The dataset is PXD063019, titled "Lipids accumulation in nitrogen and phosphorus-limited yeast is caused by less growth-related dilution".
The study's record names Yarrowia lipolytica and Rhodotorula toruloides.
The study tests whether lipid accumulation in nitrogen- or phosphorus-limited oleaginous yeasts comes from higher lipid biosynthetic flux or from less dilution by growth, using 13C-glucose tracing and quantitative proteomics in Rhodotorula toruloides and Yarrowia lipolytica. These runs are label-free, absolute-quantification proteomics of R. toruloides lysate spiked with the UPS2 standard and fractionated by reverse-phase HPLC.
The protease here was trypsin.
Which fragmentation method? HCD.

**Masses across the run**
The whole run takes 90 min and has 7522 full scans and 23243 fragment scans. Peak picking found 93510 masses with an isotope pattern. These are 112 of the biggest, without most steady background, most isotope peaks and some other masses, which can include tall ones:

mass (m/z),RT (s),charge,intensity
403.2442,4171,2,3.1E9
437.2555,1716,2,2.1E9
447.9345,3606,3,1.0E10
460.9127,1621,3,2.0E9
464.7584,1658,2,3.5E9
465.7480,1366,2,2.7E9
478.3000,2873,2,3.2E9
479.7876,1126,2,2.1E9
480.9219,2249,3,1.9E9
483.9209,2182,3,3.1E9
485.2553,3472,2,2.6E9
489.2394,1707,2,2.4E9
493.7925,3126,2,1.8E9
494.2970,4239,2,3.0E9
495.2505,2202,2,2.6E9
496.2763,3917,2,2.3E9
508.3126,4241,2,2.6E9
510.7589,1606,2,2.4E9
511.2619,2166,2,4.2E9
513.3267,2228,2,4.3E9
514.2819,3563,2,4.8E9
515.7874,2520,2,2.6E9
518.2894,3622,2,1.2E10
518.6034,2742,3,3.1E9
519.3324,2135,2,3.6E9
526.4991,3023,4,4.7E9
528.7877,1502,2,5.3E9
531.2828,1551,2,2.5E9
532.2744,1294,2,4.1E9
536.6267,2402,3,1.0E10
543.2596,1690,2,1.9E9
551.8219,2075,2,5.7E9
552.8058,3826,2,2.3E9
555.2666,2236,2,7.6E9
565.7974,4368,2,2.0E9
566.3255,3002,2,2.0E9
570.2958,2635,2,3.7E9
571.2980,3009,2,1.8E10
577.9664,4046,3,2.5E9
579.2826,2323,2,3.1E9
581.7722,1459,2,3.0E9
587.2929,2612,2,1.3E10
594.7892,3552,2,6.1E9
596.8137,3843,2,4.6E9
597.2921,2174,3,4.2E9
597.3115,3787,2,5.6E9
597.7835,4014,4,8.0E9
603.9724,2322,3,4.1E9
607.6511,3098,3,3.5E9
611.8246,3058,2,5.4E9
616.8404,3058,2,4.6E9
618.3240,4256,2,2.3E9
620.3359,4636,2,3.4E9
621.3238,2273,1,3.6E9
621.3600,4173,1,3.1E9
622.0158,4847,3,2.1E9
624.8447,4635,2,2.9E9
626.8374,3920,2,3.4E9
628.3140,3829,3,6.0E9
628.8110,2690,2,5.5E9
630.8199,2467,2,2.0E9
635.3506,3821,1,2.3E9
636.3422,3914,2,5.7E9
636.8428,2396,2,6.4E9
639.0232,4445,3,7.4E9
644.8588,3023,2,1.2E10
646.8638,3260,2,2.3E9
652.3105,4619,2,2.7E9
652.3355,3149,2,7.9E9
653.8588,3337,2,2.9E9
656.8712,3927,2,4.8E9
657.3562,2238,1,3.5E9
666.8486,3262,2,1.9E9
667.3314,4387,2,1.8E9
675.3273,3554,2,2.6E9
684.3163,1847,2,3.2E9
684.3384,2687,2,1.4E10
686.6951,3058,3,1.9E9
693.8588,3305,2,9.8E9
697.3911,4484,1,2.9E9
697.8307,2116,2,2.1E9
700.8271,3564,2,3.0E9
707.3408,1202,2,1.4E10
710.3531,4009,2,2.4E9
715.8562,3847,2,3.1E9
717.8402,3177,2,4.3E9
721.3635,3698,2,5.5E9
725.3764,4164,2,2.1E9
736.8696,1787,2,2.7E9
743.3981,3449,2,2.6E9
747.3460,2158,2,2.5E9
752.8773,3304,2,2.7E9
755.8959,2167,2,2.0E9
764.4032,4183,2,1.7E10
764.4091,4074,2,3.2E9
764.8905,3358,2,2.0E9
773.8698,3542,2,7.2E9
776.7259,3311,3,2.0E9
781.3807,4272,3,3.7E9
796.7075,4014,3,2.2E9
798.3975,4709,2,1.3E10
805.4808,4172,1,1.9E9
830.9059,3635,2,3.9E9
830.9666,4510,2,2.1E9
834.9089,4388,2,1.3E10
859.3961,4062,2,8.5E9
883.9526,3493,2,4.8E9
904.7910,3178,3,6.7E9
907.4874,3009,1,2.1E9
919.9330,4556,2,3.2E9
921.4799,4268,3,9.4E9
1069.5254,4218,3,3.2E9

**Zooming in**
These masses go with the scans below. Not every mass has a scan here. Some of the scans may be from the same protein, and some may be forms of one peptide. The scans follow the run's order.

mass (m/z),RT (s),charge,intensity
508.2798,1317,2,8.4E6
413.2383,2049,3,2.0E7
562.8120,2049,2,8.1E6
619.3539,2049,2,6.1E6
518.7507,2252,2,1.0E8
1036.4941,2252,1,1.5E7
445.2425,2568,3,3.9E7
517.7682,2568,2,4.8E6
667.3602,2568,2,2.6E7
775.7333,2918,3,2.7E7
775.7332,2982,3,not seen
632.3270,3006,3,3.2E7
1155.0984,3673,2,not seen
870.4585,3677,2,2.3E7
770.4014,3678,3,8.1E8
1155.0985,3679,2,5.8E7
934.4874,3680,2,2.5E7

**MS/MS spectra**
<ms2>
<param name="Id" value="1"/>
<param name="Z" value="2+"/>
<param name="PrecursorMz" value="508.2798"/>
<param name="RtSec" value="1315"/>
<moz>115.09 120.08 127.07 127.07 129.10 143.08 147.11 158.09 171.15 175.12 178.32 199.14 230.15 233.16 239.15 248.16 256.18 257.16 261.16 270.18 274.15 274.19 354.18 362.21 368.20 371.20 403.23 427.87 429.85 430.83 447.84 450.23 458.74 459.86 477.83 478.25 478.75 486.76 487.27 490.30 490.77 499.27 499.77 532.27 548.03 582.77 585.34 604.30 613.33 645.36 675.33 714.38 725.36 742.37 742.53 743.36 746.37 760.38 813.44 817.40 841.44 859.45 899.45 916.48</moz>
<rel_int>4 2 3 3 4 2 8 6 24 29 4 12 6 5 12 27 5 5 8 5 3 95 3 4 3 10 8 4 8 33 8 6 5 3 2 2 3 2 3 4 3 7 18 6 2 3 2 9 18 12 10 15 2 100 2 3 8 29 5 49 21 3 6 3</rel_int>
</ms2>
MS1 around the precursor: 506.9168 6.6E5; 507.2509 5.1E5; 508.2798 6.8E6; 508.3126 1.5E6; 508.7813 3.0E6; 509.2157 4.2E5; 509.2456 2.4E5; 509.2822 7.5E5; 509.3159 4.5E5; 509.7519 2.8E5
Ranking:
1. VRDIEEVR	99%
From: Aspartate/glutamate/uridylate kinase (FGENESH: predicted gene_7.81, A0A0K3CH36)
Annotation: 158.09 -> y1-NH3 | 175.12 -> y1 | 239.15 -> b2-NH3 | 256.18 -> b2 | 257.16 -> y2-NH3 | 274.19 -> y2 | 354.18 -> b3-NH3 | 371.20 -> b3 | 403.23 -> y3 | 450.23 -> y7-NH3(2+) | 458.74 -> y7(2+) | 499.27 -> parent-H2O(2+) | 499.77 -> parent-NH3(2+) | 532.27 -> y4 | 613.33 -> b5 | 645.36 -> y5 | 714.38 -> a6 | 742.37 -> b6 | 743.36 -> y6-NH3 | 760.38 -> y6 | 813.44 -> a7 | 841.44 -> b7 | 899.45 -> y7-NH3 | 916.48 -> y7

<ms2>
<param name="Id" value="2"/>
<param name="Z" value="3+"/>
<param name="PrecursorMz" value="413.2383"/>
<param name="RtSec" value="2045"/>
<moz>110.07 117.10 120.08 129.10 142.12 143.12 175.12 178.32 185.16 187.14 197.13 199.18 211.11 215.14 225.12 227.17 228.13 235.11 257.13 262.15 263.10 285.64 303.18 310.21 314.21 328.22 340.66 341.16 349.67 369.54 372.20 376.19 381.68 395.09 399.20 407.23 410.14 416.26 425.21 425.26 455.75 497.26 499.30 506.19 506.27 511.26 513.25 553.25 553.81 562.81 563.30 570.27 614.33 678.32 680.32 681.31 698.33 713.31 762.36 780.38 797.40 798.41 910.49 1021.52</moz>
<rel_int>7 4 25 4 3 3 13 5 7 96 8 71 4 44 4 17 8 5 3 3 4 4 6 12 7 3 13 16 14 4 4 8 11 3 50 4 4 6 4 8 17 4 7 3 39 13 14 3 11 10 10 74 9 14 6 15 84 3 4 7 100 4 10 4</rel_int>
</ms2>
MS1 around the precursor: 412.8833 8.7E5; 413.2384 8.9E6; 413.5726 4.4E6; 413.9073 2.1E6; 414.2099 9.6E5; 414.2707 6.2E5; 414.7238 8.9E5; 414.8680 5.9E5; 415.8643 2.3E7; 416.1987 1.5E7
Ranking:
1. ILTIVQGHNSR	99%
From: Aspartate/glutamate/uridylate kinase (FGENESH: predicted gene_7.81, A0A0K3CH36)
Annotation: 110.07 -> H immonium | 175.12 -> y1 | 187.14 -> int. LT-CO | 197.13 -> int. LT-H2O | 199.18 -> a2 | 215.14 -> int. LT | 227.17 -> b2 | 228.13 -> int. VQ | 257.13 -> y4(2+) | 262.15 -> y2 | 285.64 -> y5(2+) | 310.21 -> b3-H2O | 314.21 -> int. TIV | 328.22 -> b3 | 340.66 -> y6-H2O(2+) | 341.16 -> y6-NH3(2+) | 349.67 -> y6(2+) | 376.19 -> y3 | 399.20 -> y7(2+) | 407.23 -> parent-H2O(3+) | 455.75 -> y8(2+) | 497.26 -> y9-H2O(2+) | 506.27 -> y9(2+) | 513.25 -> y4 | 553.81 -> y10-H2O(2+) | 562.81 -> y10(2+) | 570.27 -> y5 | 680.32 -> y6-H2O | 681.31 -> y6-NH3 | 698.33 -> y6 | 780.38 -> y7-NH3 | 797.40 -> y7 | 910.49 -> y8

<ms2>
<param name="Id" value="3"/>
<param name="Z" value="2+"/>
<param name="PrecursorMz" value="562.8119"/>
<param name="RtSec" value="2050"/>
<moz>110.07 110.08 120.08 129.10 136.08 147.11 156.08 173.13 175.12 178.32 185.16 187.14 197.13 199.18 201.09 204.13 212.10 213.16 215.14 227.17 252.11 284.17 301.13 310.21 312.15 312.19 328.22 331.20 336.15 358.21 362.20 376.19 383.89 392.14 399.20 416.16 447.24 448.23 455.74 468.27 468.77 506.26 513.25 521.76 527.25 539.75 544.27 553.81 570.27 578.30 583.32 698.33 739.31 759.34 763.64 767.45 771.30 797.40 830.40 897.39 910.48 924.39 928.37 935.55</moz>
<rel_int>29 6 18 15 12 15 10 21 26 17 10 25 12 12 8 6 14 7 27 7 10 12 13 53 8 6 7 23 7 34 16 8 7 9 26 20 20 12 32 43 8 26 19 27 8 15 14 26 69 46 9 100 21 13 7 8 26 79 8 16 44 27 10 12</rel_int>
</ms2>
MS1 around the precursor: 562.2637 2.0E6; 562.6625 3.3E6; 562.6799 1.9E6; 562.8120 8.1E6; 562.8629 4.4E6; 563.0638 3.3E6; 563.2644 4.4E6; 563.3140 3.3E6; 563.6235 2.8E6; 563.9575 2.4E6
Relative to scan 2, this peptide measures about 113.08 Da lighter. The two peak together, so the shorter may have broken off the longer in the ion source. Recurring here: that scan's y4, y5, y6, y7, y7(2+), y8, y8(2+) and y9(2+). Moved by the same mass: scan 2's b3 to 215.14 (b2 here).
Ranking:
1. LTIVQGHNSR	99%
From: Aspartate/glutamate/uridylate kinase (FGENESH: predicted gene_7.81, A0A0K3CH36)
Annotation: 110.07 -> H immonium | 175.12 -> y1 | 185.16 -> int. IV-CO | 187.14 -> a2 | 197.13 -> b2-H2O | 213.16 -> int. IV | 215.14 -> b2 | 252.11 -> int. HN | 310.21 -> b3-H2O | 328.22 -> b3 | 376.19 -> y3 | 399.20 -> y7(2+) | 447.24 -> y8-NH3(2+) | 455.74 -> y8(2+) | 506.26 -> y9(2+) | 513.25 -> y4 | 553.81 -> parent-H2O(2+) | 570.27 -> y5 | 698.33 -> y6 | 797.40 -> y7 | 910.48 -> y8

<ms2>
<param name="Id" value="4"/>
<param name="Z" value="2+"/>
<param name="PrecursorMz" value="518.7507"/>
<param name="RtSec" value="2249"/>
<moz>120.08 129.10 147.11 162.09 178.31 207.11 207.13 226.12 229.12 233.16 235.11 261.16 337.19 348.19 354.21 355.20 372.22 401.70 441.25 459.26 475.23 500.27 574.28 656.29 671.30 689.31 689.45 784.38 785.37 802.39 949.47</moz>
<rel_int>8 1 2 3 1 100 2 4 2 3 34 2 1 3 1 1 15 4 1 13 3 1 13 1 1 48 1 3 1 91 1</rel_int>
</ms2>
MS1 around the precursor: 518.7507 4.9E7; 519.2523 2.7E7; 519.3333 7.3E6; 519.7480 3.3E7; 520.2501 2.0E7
Ranking:
1. SFLDDSPQK	99%
From: BY PROTMAP: gi|472587362|gb|EMS24861.1| cellular morphogenesis-related protein [Rhodosporidium toruloides NP11] gi|647401291|emb|CDR47422.1| RHTO0S14e03532g1_1 [Rhodosporidium toruloides] (FGENESH: predicted gene_2.645, A0A0K3CAP3)
Annotation: 120.08 -> F immonium | 129.10 -> y1-H2O | 147.11 -> y1 | 207.11 -> a2 | 226.12 -> int. PQ | 229.12 -> int. LD | 233.16 -> int. FL-CO | 235.11 -> b2 | 261.16 -> int. FL | 348.19 -> b3 | 354.21 -> y3-H2O | 355.20 -> y3-NH3 | 372.22 -> y3 | 401.70 -> y7(2+) | 441.25 -> y4-H2O | 459.26 -> y4 | 475.23 -> y8(2+) | 574.28 -> y5 | 671.30 -> y6-H2O | 689.31 -> y6 | 784.38 -> y7-H2O | 785.37 -> y7-NH3 | 802.39 -> y7

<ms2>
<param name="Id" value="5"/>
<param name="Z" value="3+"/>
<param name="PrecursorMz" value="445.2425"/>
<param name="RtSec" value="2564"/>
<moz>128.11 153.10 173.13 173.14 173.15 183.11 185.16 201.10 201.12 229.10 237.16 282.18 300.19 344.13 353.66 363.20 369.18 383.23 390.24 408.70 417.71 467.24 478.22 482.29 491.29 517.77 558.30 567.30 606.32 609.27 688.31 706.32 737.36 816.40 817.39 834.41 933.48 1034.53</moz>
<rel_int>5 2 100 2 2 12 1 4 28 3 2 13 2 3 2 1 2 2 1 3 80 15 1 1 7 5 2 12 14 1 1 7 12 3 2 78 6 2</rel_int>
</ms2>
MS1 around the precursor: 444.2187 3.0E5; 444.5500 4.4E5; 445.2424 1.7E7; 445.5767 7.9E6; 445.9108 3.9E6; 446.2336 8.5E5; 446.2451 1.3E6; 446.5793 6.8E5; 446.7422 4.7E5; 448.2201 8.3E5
Ranking:
1. SIVTVPMDTSRK	99%
From: Putative signal sequence binding protein (FGENESH: predicted gene_9.52, A0A0K3CK94)
Annotation: 173.13 -> a2 | 183.11 -> b2-H2O | 201.10 -> int. PM-CO | 201.12 -> b2 | 229.10 -> int. PM | 282.18 -> b3-H2O | 300.19 -> b3 | 344.13 -> int. PMD | 369.18 -> y6(2+) | 383.23 -> b4-H2O | 390.24 -> y3 | 408.70 -> y7-H2O(2+) | 417.71 -> y7(2+) | 467.24 -> y8(2+) | 482.29 -> b5-H2O | 491.29 -> y4 | 517.77 -> y9(2+) | 558.30 -> y10-H2O(2+) | 567.30 -> y10(2+) | 606.32 -> y5 | 688.31 -> int. PMDTSR | 737.36 -> y6 | 816.40 -> y7-H2O | 817.39 -> y7-NH3 | 834.41 -> y7 | 933.48 -> y8 | 1034.53 -> y9

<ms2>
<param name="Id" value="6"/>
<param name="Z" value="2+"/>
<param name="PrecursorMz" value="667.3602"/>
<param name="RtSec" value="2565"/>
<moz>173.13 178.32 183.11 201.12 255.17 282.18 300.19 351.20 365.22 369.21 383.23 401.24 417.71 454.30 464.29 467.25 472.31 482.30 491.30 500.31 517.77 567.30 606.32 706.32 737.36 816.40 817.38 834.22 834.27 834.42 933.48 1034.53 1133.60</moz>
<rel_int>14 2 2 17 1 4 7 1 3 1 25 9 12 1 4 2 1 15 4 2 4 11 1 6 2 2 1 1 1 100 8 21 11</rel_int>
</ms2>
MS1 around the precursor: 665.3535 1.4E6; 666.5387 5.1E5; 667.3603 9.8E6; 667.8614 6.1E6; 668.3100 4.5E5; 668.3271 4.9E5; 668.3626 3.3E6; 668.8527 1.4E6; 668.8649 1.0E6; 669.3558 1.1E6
Same neutral mass as scan 5, at another charge and at about the same time. Shared peaks include that scan's y6, y7, y7(2+), y8, y8(2+), y9, y9(2+) and y10(2+).
Ranking:
1. SIVTVPMDTSRK	99%
From: Putative signal sequence binding protein (FGENESH: predicted gene_9.52, A0A0K3CK94)
Annotation: 173.13 -> a2 | 183.11 -> b2-H2O | 201.12 -> b2 | 282.18 -> b3-H2O | 300.19 -> b3 | 383.23 -> b4-H2O | 401.24 -> b4 | 417.71 -> y7(2+) | 467.25 -> y8(2+) | 472.31 -> a5 | 482.30 -> b5-H2O | 491.30 -> y4 | 500.31 -> b5 | 517.77 -> y9(2+) | 567.30 -> y10(2+) | 606.32 -> y5 | 737.36 -> y6 | 816.40 -> y7-H2O | 817.38 -> y7-NH3 | 834.42 -> y7 | 933.48 -> y8 | 1034.53 -> y9 | 1133.60 -> y10

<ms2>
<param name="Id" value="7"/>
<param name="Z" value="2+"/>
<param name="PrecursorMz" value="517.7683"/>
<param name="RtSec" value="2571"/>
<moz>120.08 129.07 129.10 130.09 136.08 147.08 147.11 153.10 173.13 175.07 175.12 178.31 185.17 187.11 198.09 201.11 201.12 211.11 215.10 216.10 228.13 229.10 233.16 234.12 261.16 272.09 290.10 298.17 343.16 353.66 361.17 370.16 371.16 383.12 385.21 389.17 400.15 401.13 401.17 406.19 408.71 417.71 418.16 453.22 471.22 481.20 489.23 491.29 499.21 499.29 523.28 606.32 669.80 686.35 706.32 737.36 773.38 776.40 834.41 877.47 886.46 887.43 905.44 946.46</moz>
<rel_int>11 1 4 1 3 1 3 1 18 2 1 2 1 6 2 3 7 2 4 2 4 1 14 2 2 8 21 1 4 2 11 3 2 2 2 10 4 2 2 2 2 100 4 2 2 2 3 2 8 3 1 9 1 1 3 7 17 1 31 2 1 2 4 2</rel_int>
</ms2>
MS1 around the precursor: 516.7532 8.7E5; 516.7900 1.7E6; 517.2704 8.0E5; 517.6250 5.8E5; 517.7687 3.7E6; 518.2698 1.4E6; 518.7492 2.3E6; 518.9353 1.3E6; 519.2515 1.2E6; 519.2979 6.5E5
Compared with scan 5, this peptide measures about 299.18 Da lighter. The two peak together, so the shorter may have broken off the longer in the ion source. The peaks in common include scan 5's y4, y5, y6, y7 and y7(2+).
Ranking:
1. TVPMDTSRK	99%
From: Putative signal sequence binding protein (FGENESH: predicted gene_9.52, A0A0K3CK94)
Annotation: 129.10 -> y1-H2O | 130.09 -> y1-NH3 | 147.11 -> y1 | 173.13 -> a2 | 201.11 -> int. PM-CO | 201.12 -> b2 | 229.10 -> int. PM | 298.17 -> b3 | 408.71 -> y7-H2O(2+) | 417.71 -> y7(2+) | 491.29 -> y4 | 606.32 -> y5 | 737.36 -> y6 | 834.41 -> y7

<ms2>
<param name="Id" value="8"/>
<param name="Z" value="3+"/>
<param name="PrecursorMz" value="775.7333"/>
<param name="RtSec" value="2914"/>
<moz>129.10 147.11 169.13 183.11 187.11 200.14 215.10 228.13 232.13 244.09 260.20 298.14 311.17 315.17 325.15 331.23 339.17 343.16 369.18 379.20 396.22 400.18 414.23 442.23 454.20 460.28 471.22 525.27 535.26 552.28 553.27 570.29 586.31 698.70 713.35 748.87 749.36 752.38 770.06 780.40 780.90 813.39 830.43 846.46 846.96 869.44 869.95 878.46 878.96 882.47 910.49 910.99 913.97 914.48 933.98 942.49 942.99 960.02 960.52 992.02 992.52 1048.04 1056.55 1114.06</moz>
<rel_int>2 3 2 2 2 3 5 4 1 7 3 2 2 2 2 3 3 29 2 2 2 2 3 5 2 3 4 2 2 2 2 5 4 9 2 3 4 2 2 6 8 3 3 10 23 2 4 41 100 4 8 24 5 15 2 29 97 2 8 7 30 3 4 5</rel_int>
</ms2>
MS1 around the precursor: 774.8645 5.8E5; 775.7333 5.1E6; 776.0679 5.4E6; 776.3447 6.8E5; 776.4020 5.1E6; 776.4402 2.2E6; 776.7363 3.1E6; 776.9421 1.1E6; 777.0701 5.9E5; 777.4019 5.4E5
Ranking:
1. VDQVGAPVGGRPTM(+15.99)QQVEEALK	90%
From: alanine--glyoxylate transaminase (FGENESH: predicted gene_1.400, A0A0K3C4I8)
Annotation: 129.10 -> y1-H2O | 147.11 -> y1 | 187.11 -> a2 | 215.10 -> b2 | 228.13 -> int. VGA | 260.20 -> y2 | 311.17 -> int. PVGG | 315.17 -> a3 | 325.15 -> b3-H2O | 331.23 -> y3 | 343.16 -> b3 | 400.18 -> int. DQVG | 414.23 -> a4 | 442.23 -> b4 | 460.28 -> y4 | 552.28 -> b6-H2O | 570.29 -> b6 | 770.06 -> parent-NH3(3+) | 780.40 -> y14(2+) | 780.90 -> y14(2+) isotope | 846.46 -> y16-CH4SO(2+) | 869.95 -> y16-NH3(2+) | 878.46 -> y16(2+) | 910.49 -> y18-CH4SO(2+) | 913.97 -> y17(2+) | 933.98 -> y18-NH3(2+) | 942.49 -> y18(2+) | 960.02 -> y19-CH4SO(2+) | 992.02 -> y19(2+)

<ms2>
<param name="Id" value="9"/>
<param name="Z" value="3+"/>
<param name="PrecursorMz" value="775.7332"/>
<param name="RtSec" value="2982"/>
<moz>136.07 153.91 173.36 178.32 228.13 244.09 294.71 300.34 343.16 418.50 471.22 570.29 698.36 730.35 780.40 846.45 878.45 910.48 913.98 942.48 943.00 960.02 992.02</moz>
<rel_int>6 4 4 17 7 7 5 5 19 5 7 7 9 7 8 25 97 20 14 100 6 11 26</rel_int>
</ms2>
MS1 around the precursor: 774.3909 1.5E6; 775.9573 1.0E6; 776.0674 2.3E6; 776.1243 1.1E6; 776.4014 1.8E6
Same precursor as scan 8. Recurring here: that scan's b3, b6, y14(2+), y16(2+), y17(2+), y18(2+) and y19(2+).
Ranking:
1. VDQVGAPVGGRPTM(+15.99)QQVEEALK	60%
From: alanine--glyoxylate transaminase (FGENESH: predicted gene_1.400, A0A0K3C4I8), if the peptide is right
Annotation: 343.16 -> b3 | 570.29 -> b6 | 780.40 -> y14(2+) | 846.45 -> y16-CH4SO(2+) | 878.45 -> y16(2+) | 910.48 -> y18-CH4SO(2+) | 913.98 -> y17(2+) | 942.48 -> y18(2+) | 960.02 -> y19-CH4SO(2+) | 992.02 -> y19(2+)

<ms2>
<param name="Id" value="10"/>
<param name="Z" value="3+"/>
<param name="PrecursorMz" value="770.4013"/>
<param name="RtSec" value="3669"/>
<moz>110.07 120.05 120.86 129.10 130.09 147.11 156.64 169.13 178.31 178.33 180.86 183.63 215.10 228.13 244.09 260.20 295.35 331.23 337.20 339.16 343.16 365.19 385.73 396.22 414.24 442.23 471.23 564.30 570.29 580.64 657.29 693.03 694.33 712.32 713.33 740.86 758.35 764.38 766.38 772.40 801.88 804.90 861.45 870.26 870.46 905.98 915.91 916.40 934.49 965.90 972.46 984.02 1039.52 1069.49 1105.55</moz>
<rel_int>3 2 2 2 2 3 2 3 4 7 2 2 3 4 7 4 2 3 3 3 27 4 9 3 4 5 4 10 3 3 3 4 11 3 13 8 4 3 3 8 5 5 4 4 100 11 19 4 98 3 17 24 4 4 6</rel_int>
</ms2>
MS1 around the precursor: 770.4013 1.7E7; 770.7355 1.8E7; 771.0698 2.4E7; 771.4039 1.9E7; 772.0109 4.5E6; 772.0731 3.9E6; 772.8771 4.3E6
Relative to scan 8, this peptide measures about 16.00 Da lighter. The peaks in common include scan 8's b2, b3, b4, b6, y1, y2 and y3. Shifted by that mass, divided by the ion's charge: that scan's y14(2+) to 772.40, y16(2+) to 870.46, y17(2+) to 905.98, y18(2+) to 934.49, y19(2+) to 984.02.
Ranking:
1. VDQVGAPVGGRPTMQQVEEALK	90%
From: alanine--glyoxylate transaminase (FGENESH: predicted gene_1.400, A0A0K3C4I8)
Annotation: 129.10 -> y1-H2O | 130.09 -> y1-NH3 | 147.11 -> y1 | 215.10 -> b2 | 228.13 -> int. QV | 244.09 -> int. DQ | 260.20 -> y2 | 331.23 -> y3 | 343.16 -> b3 | 414.24 -> a4 | 442.23 -> b4 | 570.29 -> b6 | 772.40 -> y14(2+) | 861.45 -> y16-H2O(2+) | 870.46 -> y16(2+) | 905.98 -> y17(2+) | 934.49 -> y18(2+) | 984.02 -> y19(2+)

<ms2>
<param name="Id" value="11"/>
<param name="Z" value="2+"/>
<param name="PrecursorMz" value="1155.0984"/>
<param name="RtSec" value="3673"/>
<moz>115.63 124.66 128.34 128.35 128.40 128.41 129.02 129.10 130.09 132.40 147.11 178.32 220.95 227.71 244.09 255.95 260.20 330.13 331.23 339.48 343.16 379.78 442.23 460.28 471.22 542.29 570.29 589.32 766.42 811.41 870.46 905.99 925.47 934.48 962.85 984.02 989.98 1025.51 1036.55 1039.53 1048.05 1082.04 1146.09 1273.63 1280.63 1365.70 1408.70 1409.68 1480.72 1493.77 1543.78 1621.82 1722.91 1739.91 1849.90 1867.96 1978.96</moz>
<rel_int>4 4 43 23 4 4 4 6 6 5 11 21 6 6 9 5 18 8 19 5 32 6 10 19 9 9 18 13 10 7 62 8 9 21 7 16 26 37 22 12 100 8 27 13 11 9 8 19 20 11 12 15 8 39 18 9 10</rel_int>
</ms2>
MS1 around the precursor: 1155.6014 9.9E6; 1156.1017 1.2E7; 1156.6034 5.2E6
The same neutral mass as scan 10, at another charge and at about the same time. The peaks in common include that scan's b6, y1, y2, y3, y16(2+), y17(2+), y18(2+) and y19(2+).
Ranking:
1. VDQVGAPVGGRPTMQQVEEALK	99%
From: alanine--glyoxylate transaminase (FGENESH: predicted gene_1.400, A0A0K3C4I8)
Annotation: 129.10 -> y1-H2O | 130.09 -> y1-NH3 | 147.11 -> y1 | 244.09 -> int. DQ | 260.20 -> y2 | 330.13 -> int. EEA | 331.23 -> y3 | 343.16 -> b3 | 442.23 -> b4 | 460.28 -> y4 | 542.29 -> a6 | 570.29 -> b6 | 589.32 -> y5 | 766.42 -> b8 | 811.41 -> b16(2+) | 870.46 -> y16(2+) | 905.99 -> y17(2+) | 925.47 -> b18(2+) | 934.48 -> y18(2+) | 984.02 -> y19(2+) | 989.98 -> b19(2+) | 1025.51 -> b20(2+) | 1036.55 -> b11 | 1039.53 -> y20-NH3(2+) | 1048.05 -> y20(2+) | 1082.04 -> b21(2+) | 1146.09 -> parent-H2O(2+) | 1273.63 -> y11 | 1365.70 -> b14 | 1493.77 -> b15 | 1543.78 -> y14 | 1621.82 -> b16 | 1722.91 -> y16-NH3 | 1739.91 -> y16 | 1849.90 -> b18 | 1867.96 -> y18 | 1978.96 -> b19

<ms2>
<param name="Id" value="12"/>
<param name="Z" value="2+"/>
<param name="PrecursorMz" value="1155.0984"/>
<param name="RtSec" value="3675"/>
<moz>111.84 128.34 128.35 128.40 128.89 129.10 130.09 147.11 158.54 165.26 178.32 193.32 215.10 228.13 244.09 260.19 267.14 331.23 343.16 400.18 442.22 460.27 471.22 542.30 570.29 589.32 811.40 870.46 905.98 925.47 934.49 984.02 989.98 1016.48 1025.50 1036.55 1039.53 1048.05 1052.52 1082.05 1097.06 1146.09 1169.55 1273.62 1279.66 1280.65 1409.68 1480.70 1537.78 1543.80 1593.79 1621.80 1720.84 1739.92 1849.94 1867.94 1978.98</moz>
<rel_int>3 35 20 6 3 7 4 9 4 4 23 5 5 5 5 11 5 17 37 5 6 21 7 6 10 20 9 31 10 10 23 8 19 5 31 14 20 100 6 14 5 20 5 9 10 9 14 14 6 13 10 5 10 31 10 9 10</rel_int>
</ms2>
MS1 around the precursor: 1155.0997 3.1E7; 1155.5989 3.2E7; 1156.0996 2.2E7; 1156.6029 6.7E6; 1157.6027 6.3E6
The same precursor as scan 11 and at about the same time. Shared peaks include that scan's y14, y16, y16(2+), y17(2+), y18, y18(2+), y19(2+) and y20(2+).
Ranking:
1. VDQVGAPVGGRPTMQQVEEALK	99%
From: alanine--glyoxylate transaminase (FGENESH: predicted gene_1.400, A0A0K3C4I8)
Annotation: 129.10 -> y1-H2O | 130.09 -> y1-NH3 | 147.11 -> y1 | 215.10 -> b2 | 228.13 -> int. QV | 244.09 -> int. DQ | 260.19 -> y2 | 331.23 -> y3 | 343.16 -> b3 | 400.18 -> int. DQVG | 442.22 -> b4 | 460.27 -> y4 | 570.29 -> b6 | 589.32 -> y5 | 811.40 -> b16(2+) | 870.46 -> y16(2+) | 905.98 -> y17(2+) | 925.47 -> b18(2+) | 934.49 -> y18(2+) | 984.02 -> y19(2+) | 989.98 -> b19(2+) | 1016.48 -> b20-H2O(2+) | 1025.50 -> b20(2+) | 1036.55 -> b11 | 1039.53 -> y20-NH3(2+) | 1048.05 -> y20(2+) | 1082.05 -> b21(2+) | 1097.06 -> y21-NH3(2+) | 1146.09 -> parent-H2O(2+) | 1273.62 -> y11 | 1543.80 -> y14 | 1621.80 -> b16 | 1739.92 -> y16 | 1849.94 -> b18 | 1867.94 -> y18 | 1978.98 -> b19

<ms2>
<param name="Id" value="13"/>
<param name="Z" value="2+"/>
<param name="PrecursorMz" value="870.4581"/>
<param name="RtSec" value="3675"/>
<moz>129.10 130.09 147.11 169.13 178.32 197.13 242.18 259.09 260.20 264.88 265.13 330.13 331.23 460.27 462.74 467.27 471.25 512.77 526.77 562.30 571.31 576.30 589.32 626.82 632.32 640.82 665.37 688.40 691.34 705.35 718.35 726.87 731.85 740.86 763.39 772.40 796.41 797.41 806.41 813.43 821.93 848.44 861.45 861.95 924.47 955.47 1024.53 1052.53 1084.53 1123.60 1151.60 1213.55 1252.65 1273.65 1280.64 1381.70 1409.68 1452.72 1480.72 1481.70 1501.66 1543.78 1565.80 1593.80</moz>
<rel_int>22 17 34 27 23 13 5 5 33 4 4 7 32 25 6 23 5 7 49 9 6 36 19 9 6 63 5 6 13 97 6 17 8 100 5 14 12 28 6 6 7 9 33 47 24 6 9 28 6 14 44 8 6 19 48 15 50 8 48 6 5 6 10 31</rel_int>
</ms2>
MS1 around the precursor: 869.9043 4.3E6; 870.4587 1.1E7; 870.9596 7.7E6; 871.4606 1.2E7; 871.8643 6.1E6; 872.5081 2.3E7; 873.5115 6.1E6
Against scan 10, this peptide measures about 569.28 Da lighter. The two peak together, so the shorter may have broken off the longer in the ion source. Recurring here: that scan's y1, y2, y3 and y14(2+).
Ranking:
1. PVGGRPTMQQVEEALK	99%
From: alanine--glyoxylate transaminase (FGENESH: predicted gene_1.400, A0A0K3C4I8)
Annotation: 129.10 -> y1-H2O | 130.09 -> y1-NH3 | 147.11 -> y1 | 169.13 -> a2 | 197.13 -> b2 | 259.09 -> int. EE | 260.20 -> y2 | 330.13 -> int. EEA | 331.23 -> y3 | 460.27 -> y4 | 462.74 -> b9(2+) | 467.27 -> b5 | 526.77 -> b10(2+) | 571.31 -> y5-H2O | 576.30 -> b11(2+) | 589.32 -> y5 | 632.32 -> b12-NH3(2+) | 640.82 -> b12(2+) | 665.37 -> b7 | 705.35 -> b13(2+) | 731.85 -> b14-H2O(2+) | 740.86 -> b14(2+) | 763.39 -> y14-H2O(2+) | 772.40 -> y14(2+) | 796.41 -> b8 | 797.41 -> b15(2+) | 821.93 -> y15(2+) | 861.45 -> parent-H2O(2+) | 861.95 -> parent-NH3(2+) | 924.47 -> b9 | 1024.53 -> a10 | 1052.53 -> b10 | 1123.60 -> a11 | 1151.60 -> b11 | 1252.65 -> a12 | 1273.65 -> y11 | 1280.64 -> b12 | 1381.70 -> a13 | 1409.68 -> b13 | 1452.72 -> a14 | 1480.72 -> b14 | 1543.78 -> y14 | 1565.80 -> a15 | 1593.80 -> b15

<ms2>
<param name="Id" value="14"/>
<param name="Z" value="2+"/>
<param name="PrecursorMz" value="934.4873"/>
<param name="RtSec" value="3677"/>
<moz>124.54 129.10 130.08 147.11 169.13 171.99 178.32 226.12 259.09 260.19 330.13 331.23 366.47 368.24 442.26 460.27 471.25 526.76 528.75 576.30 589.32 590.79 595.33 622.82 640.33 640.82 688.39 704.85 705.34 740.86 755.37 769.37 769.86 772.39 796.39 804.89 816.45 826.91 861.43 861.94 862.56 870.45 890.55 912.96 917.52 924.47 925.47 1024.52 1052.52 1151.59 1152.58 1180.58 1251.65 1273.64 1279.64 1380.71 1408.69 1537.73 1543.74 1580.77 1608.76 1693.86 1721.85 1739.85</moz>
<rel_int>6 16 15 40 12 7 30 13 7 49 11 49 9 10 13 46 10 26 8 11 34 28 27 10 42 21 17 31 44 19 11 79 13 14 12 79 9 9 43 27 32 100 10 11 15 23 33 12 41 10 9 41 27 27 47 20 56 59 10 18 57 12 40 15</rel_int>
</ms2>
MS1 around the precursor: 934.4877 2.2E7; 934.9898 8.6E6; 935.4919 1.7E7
Relative to scan 13, the neutral mass is about 128.06 Da heavier. Shared peaks include scan 13's y1, y2, y3, y4, y5, y11 and y14(2+). Moved by the same mass, divided by the ion's charge: that scan's b5 to 595.33 (b7 here), b8 to 924.47 (b10 here), b9 to 1052.52 (b11 here), b9(2+) to 526.76 (b11(2+) here), b10 to 1180.58 (b12 here).
Ranking:
1. GAPVGGRPTMQQVEEALK	99%
From: alanine--glyoxylate transaminase (FGENESH: predicted gene_1.400, A0A0K3C4I8)
Annotation: 129.10 -> y1-H2O | 130.08 -> y1-NH3 | 147.11 -> y1 | 226.12 -> b3 | 260.19 -> y2 | 330.13 -> int. EEA | 331.23 -> y3 | 442.26 -> y4-H2O | 460.27 -> y4 | 526.76 -> b11(2+) | 589.32 -> y5 | 590.79 -> b12(2+) | 595.33 -> b7 | 640.33 -> b13(2+) | 688.39 -> y6 | 704.85 -> b14(2+) | 769.37 -> b15(2+) | 772.39 -> y14(2+) | 804.89 -> b16(2+) | 816.45 -> y7 | 861.43 -> b17(2+) | 861.94 -> y16-NH3(2+) | 870.45 -> y16(2+) | 924.47 -> b10 | 925.47 -> parent-H2O(2+) | 1024.52 -> a11 | 1052.52 -> b11 | 1180.58 -> b12 | 1251.65 -> a13 | 1273.64 -> y11 | 1279.64 -> b13 | 1408.69 -> b14 | 1537.73 -> b15 | 1580.77 -> a16 | 1608.76 -> b16 | 1693.86 -> a17 | 1721.85 -> b17

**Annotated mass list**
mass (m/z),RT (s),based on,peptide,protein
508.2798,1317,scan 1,VRDIEEVR,Aspartate/glutamate/uridylate kinase (A0A0K3CH36)
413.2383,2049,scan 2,ILTIVQGHNSR,Aspartate/glutamate/uridylate kinase (A0A0K3CH36)
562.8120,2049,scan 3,LTIVQGHNSR,Aspartate/glutamate/uridylate kinase (A0A0K3CH36)
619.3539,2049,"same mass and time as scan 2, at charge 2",ILTIVQGHNSR,Aspartate/glutamate/uridylate kinase (A0A0K3CH36)
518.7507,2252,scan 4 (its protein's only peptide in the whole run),SFLDDSPQK,BY PROTMAP: gi|472587362|gb|EMS24861.1| cellular morphogenesis-related protein [Rhodosporidium toruloides NP11] gi|647401291|emb|CDR47422.1| RHTO0S14e03532g1_1 [Rhodosporidium toruloides] (A0A0K3CAP3) (rests on one peptide)
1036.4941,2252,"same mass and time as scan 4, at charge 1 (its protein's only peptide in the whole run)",SFLDDSPQK,BY PROTMAP: gi|472587362|gb|EMS24861.1| cellular morphogenesis-related protein [Rhodosporidium toruloides NP11] gi|647401291|emb|CDR47422.1| RHTO0S14e03532g1_1 [Rhodosporidium toruloides] (A0A0K3CAP3) (rests on one peptide)
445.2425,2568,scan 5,SIVTVPMDTSRK,Putative signal sequence binding protein (A0A0K3CK94)
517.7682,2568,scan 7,TVPMDTSRK,Putative signal sequence binding protein (A0A0K3CK94)
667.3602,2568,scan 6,SIVTVPMDTSRK,Putative signal sequence binding protein (A0A0K3CK94)
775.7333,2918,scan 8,VDQVGAPVGGRPTM(+15.99)QQVEEALK,alanine--glyoxylate transaminase (A0A0K3C4I8)
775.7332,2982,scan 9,VDQVGAPVGGRPTM(+15.99)QQVEEALK (uncertain),"alanine--glyoxylate transaminase (A0A0K3C4I8), if the peptide is right"
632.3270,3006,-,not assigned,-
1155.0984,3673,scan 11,VDQVGAPVGGRPTMQQVEEALK,alanine--glyoxylate transaminase (A0A0K3C4I8)
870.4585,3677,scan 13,PVGGRPTMQQVEEALK,alanine--glyoxylate transaminase (A0A0K3C4I8)
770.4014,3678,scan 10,VDQVGAPVGGRPTMQQVEEALK,alanine--glyoxylate transaminase (A0A0K3C4I8)
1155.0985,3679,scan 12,VDQVGAPVGGRPTMQQVEEALK,alanine--glyoxylate transaminase (A0A0K3C4I8)
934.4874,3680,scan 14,GAPVGGRPTMQQVEEALK,alanine--glyoxylate transaminase (A0A0K3C4I8)

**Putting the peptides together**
- Scans 1, 2 and 3: 3 peptides of Aspartate/glutamate/uridylate kinase (FGENESH: predicted gene_7.81, A0A0K3CH36). These scans cover residues 201-208 and 253-263 of its 508 residues.
- Scans 5, 6 and 7: 2 peptides of Putative signal sequence binding protein (FGENESH: predicted gene_9.52, A0A0K3CK94). These scans cover residues 1225-1236 of its 1506 residues.
- Scans 8, 10, 11, 12, 13 and 14: 3 peptides of alanine--glyoxylate transaminase (FGENESH: predicted gene_1.400, A0A0K3C4I8). These scans cover residues 115-136 of its 401 residues. Scan 9 may belong here too.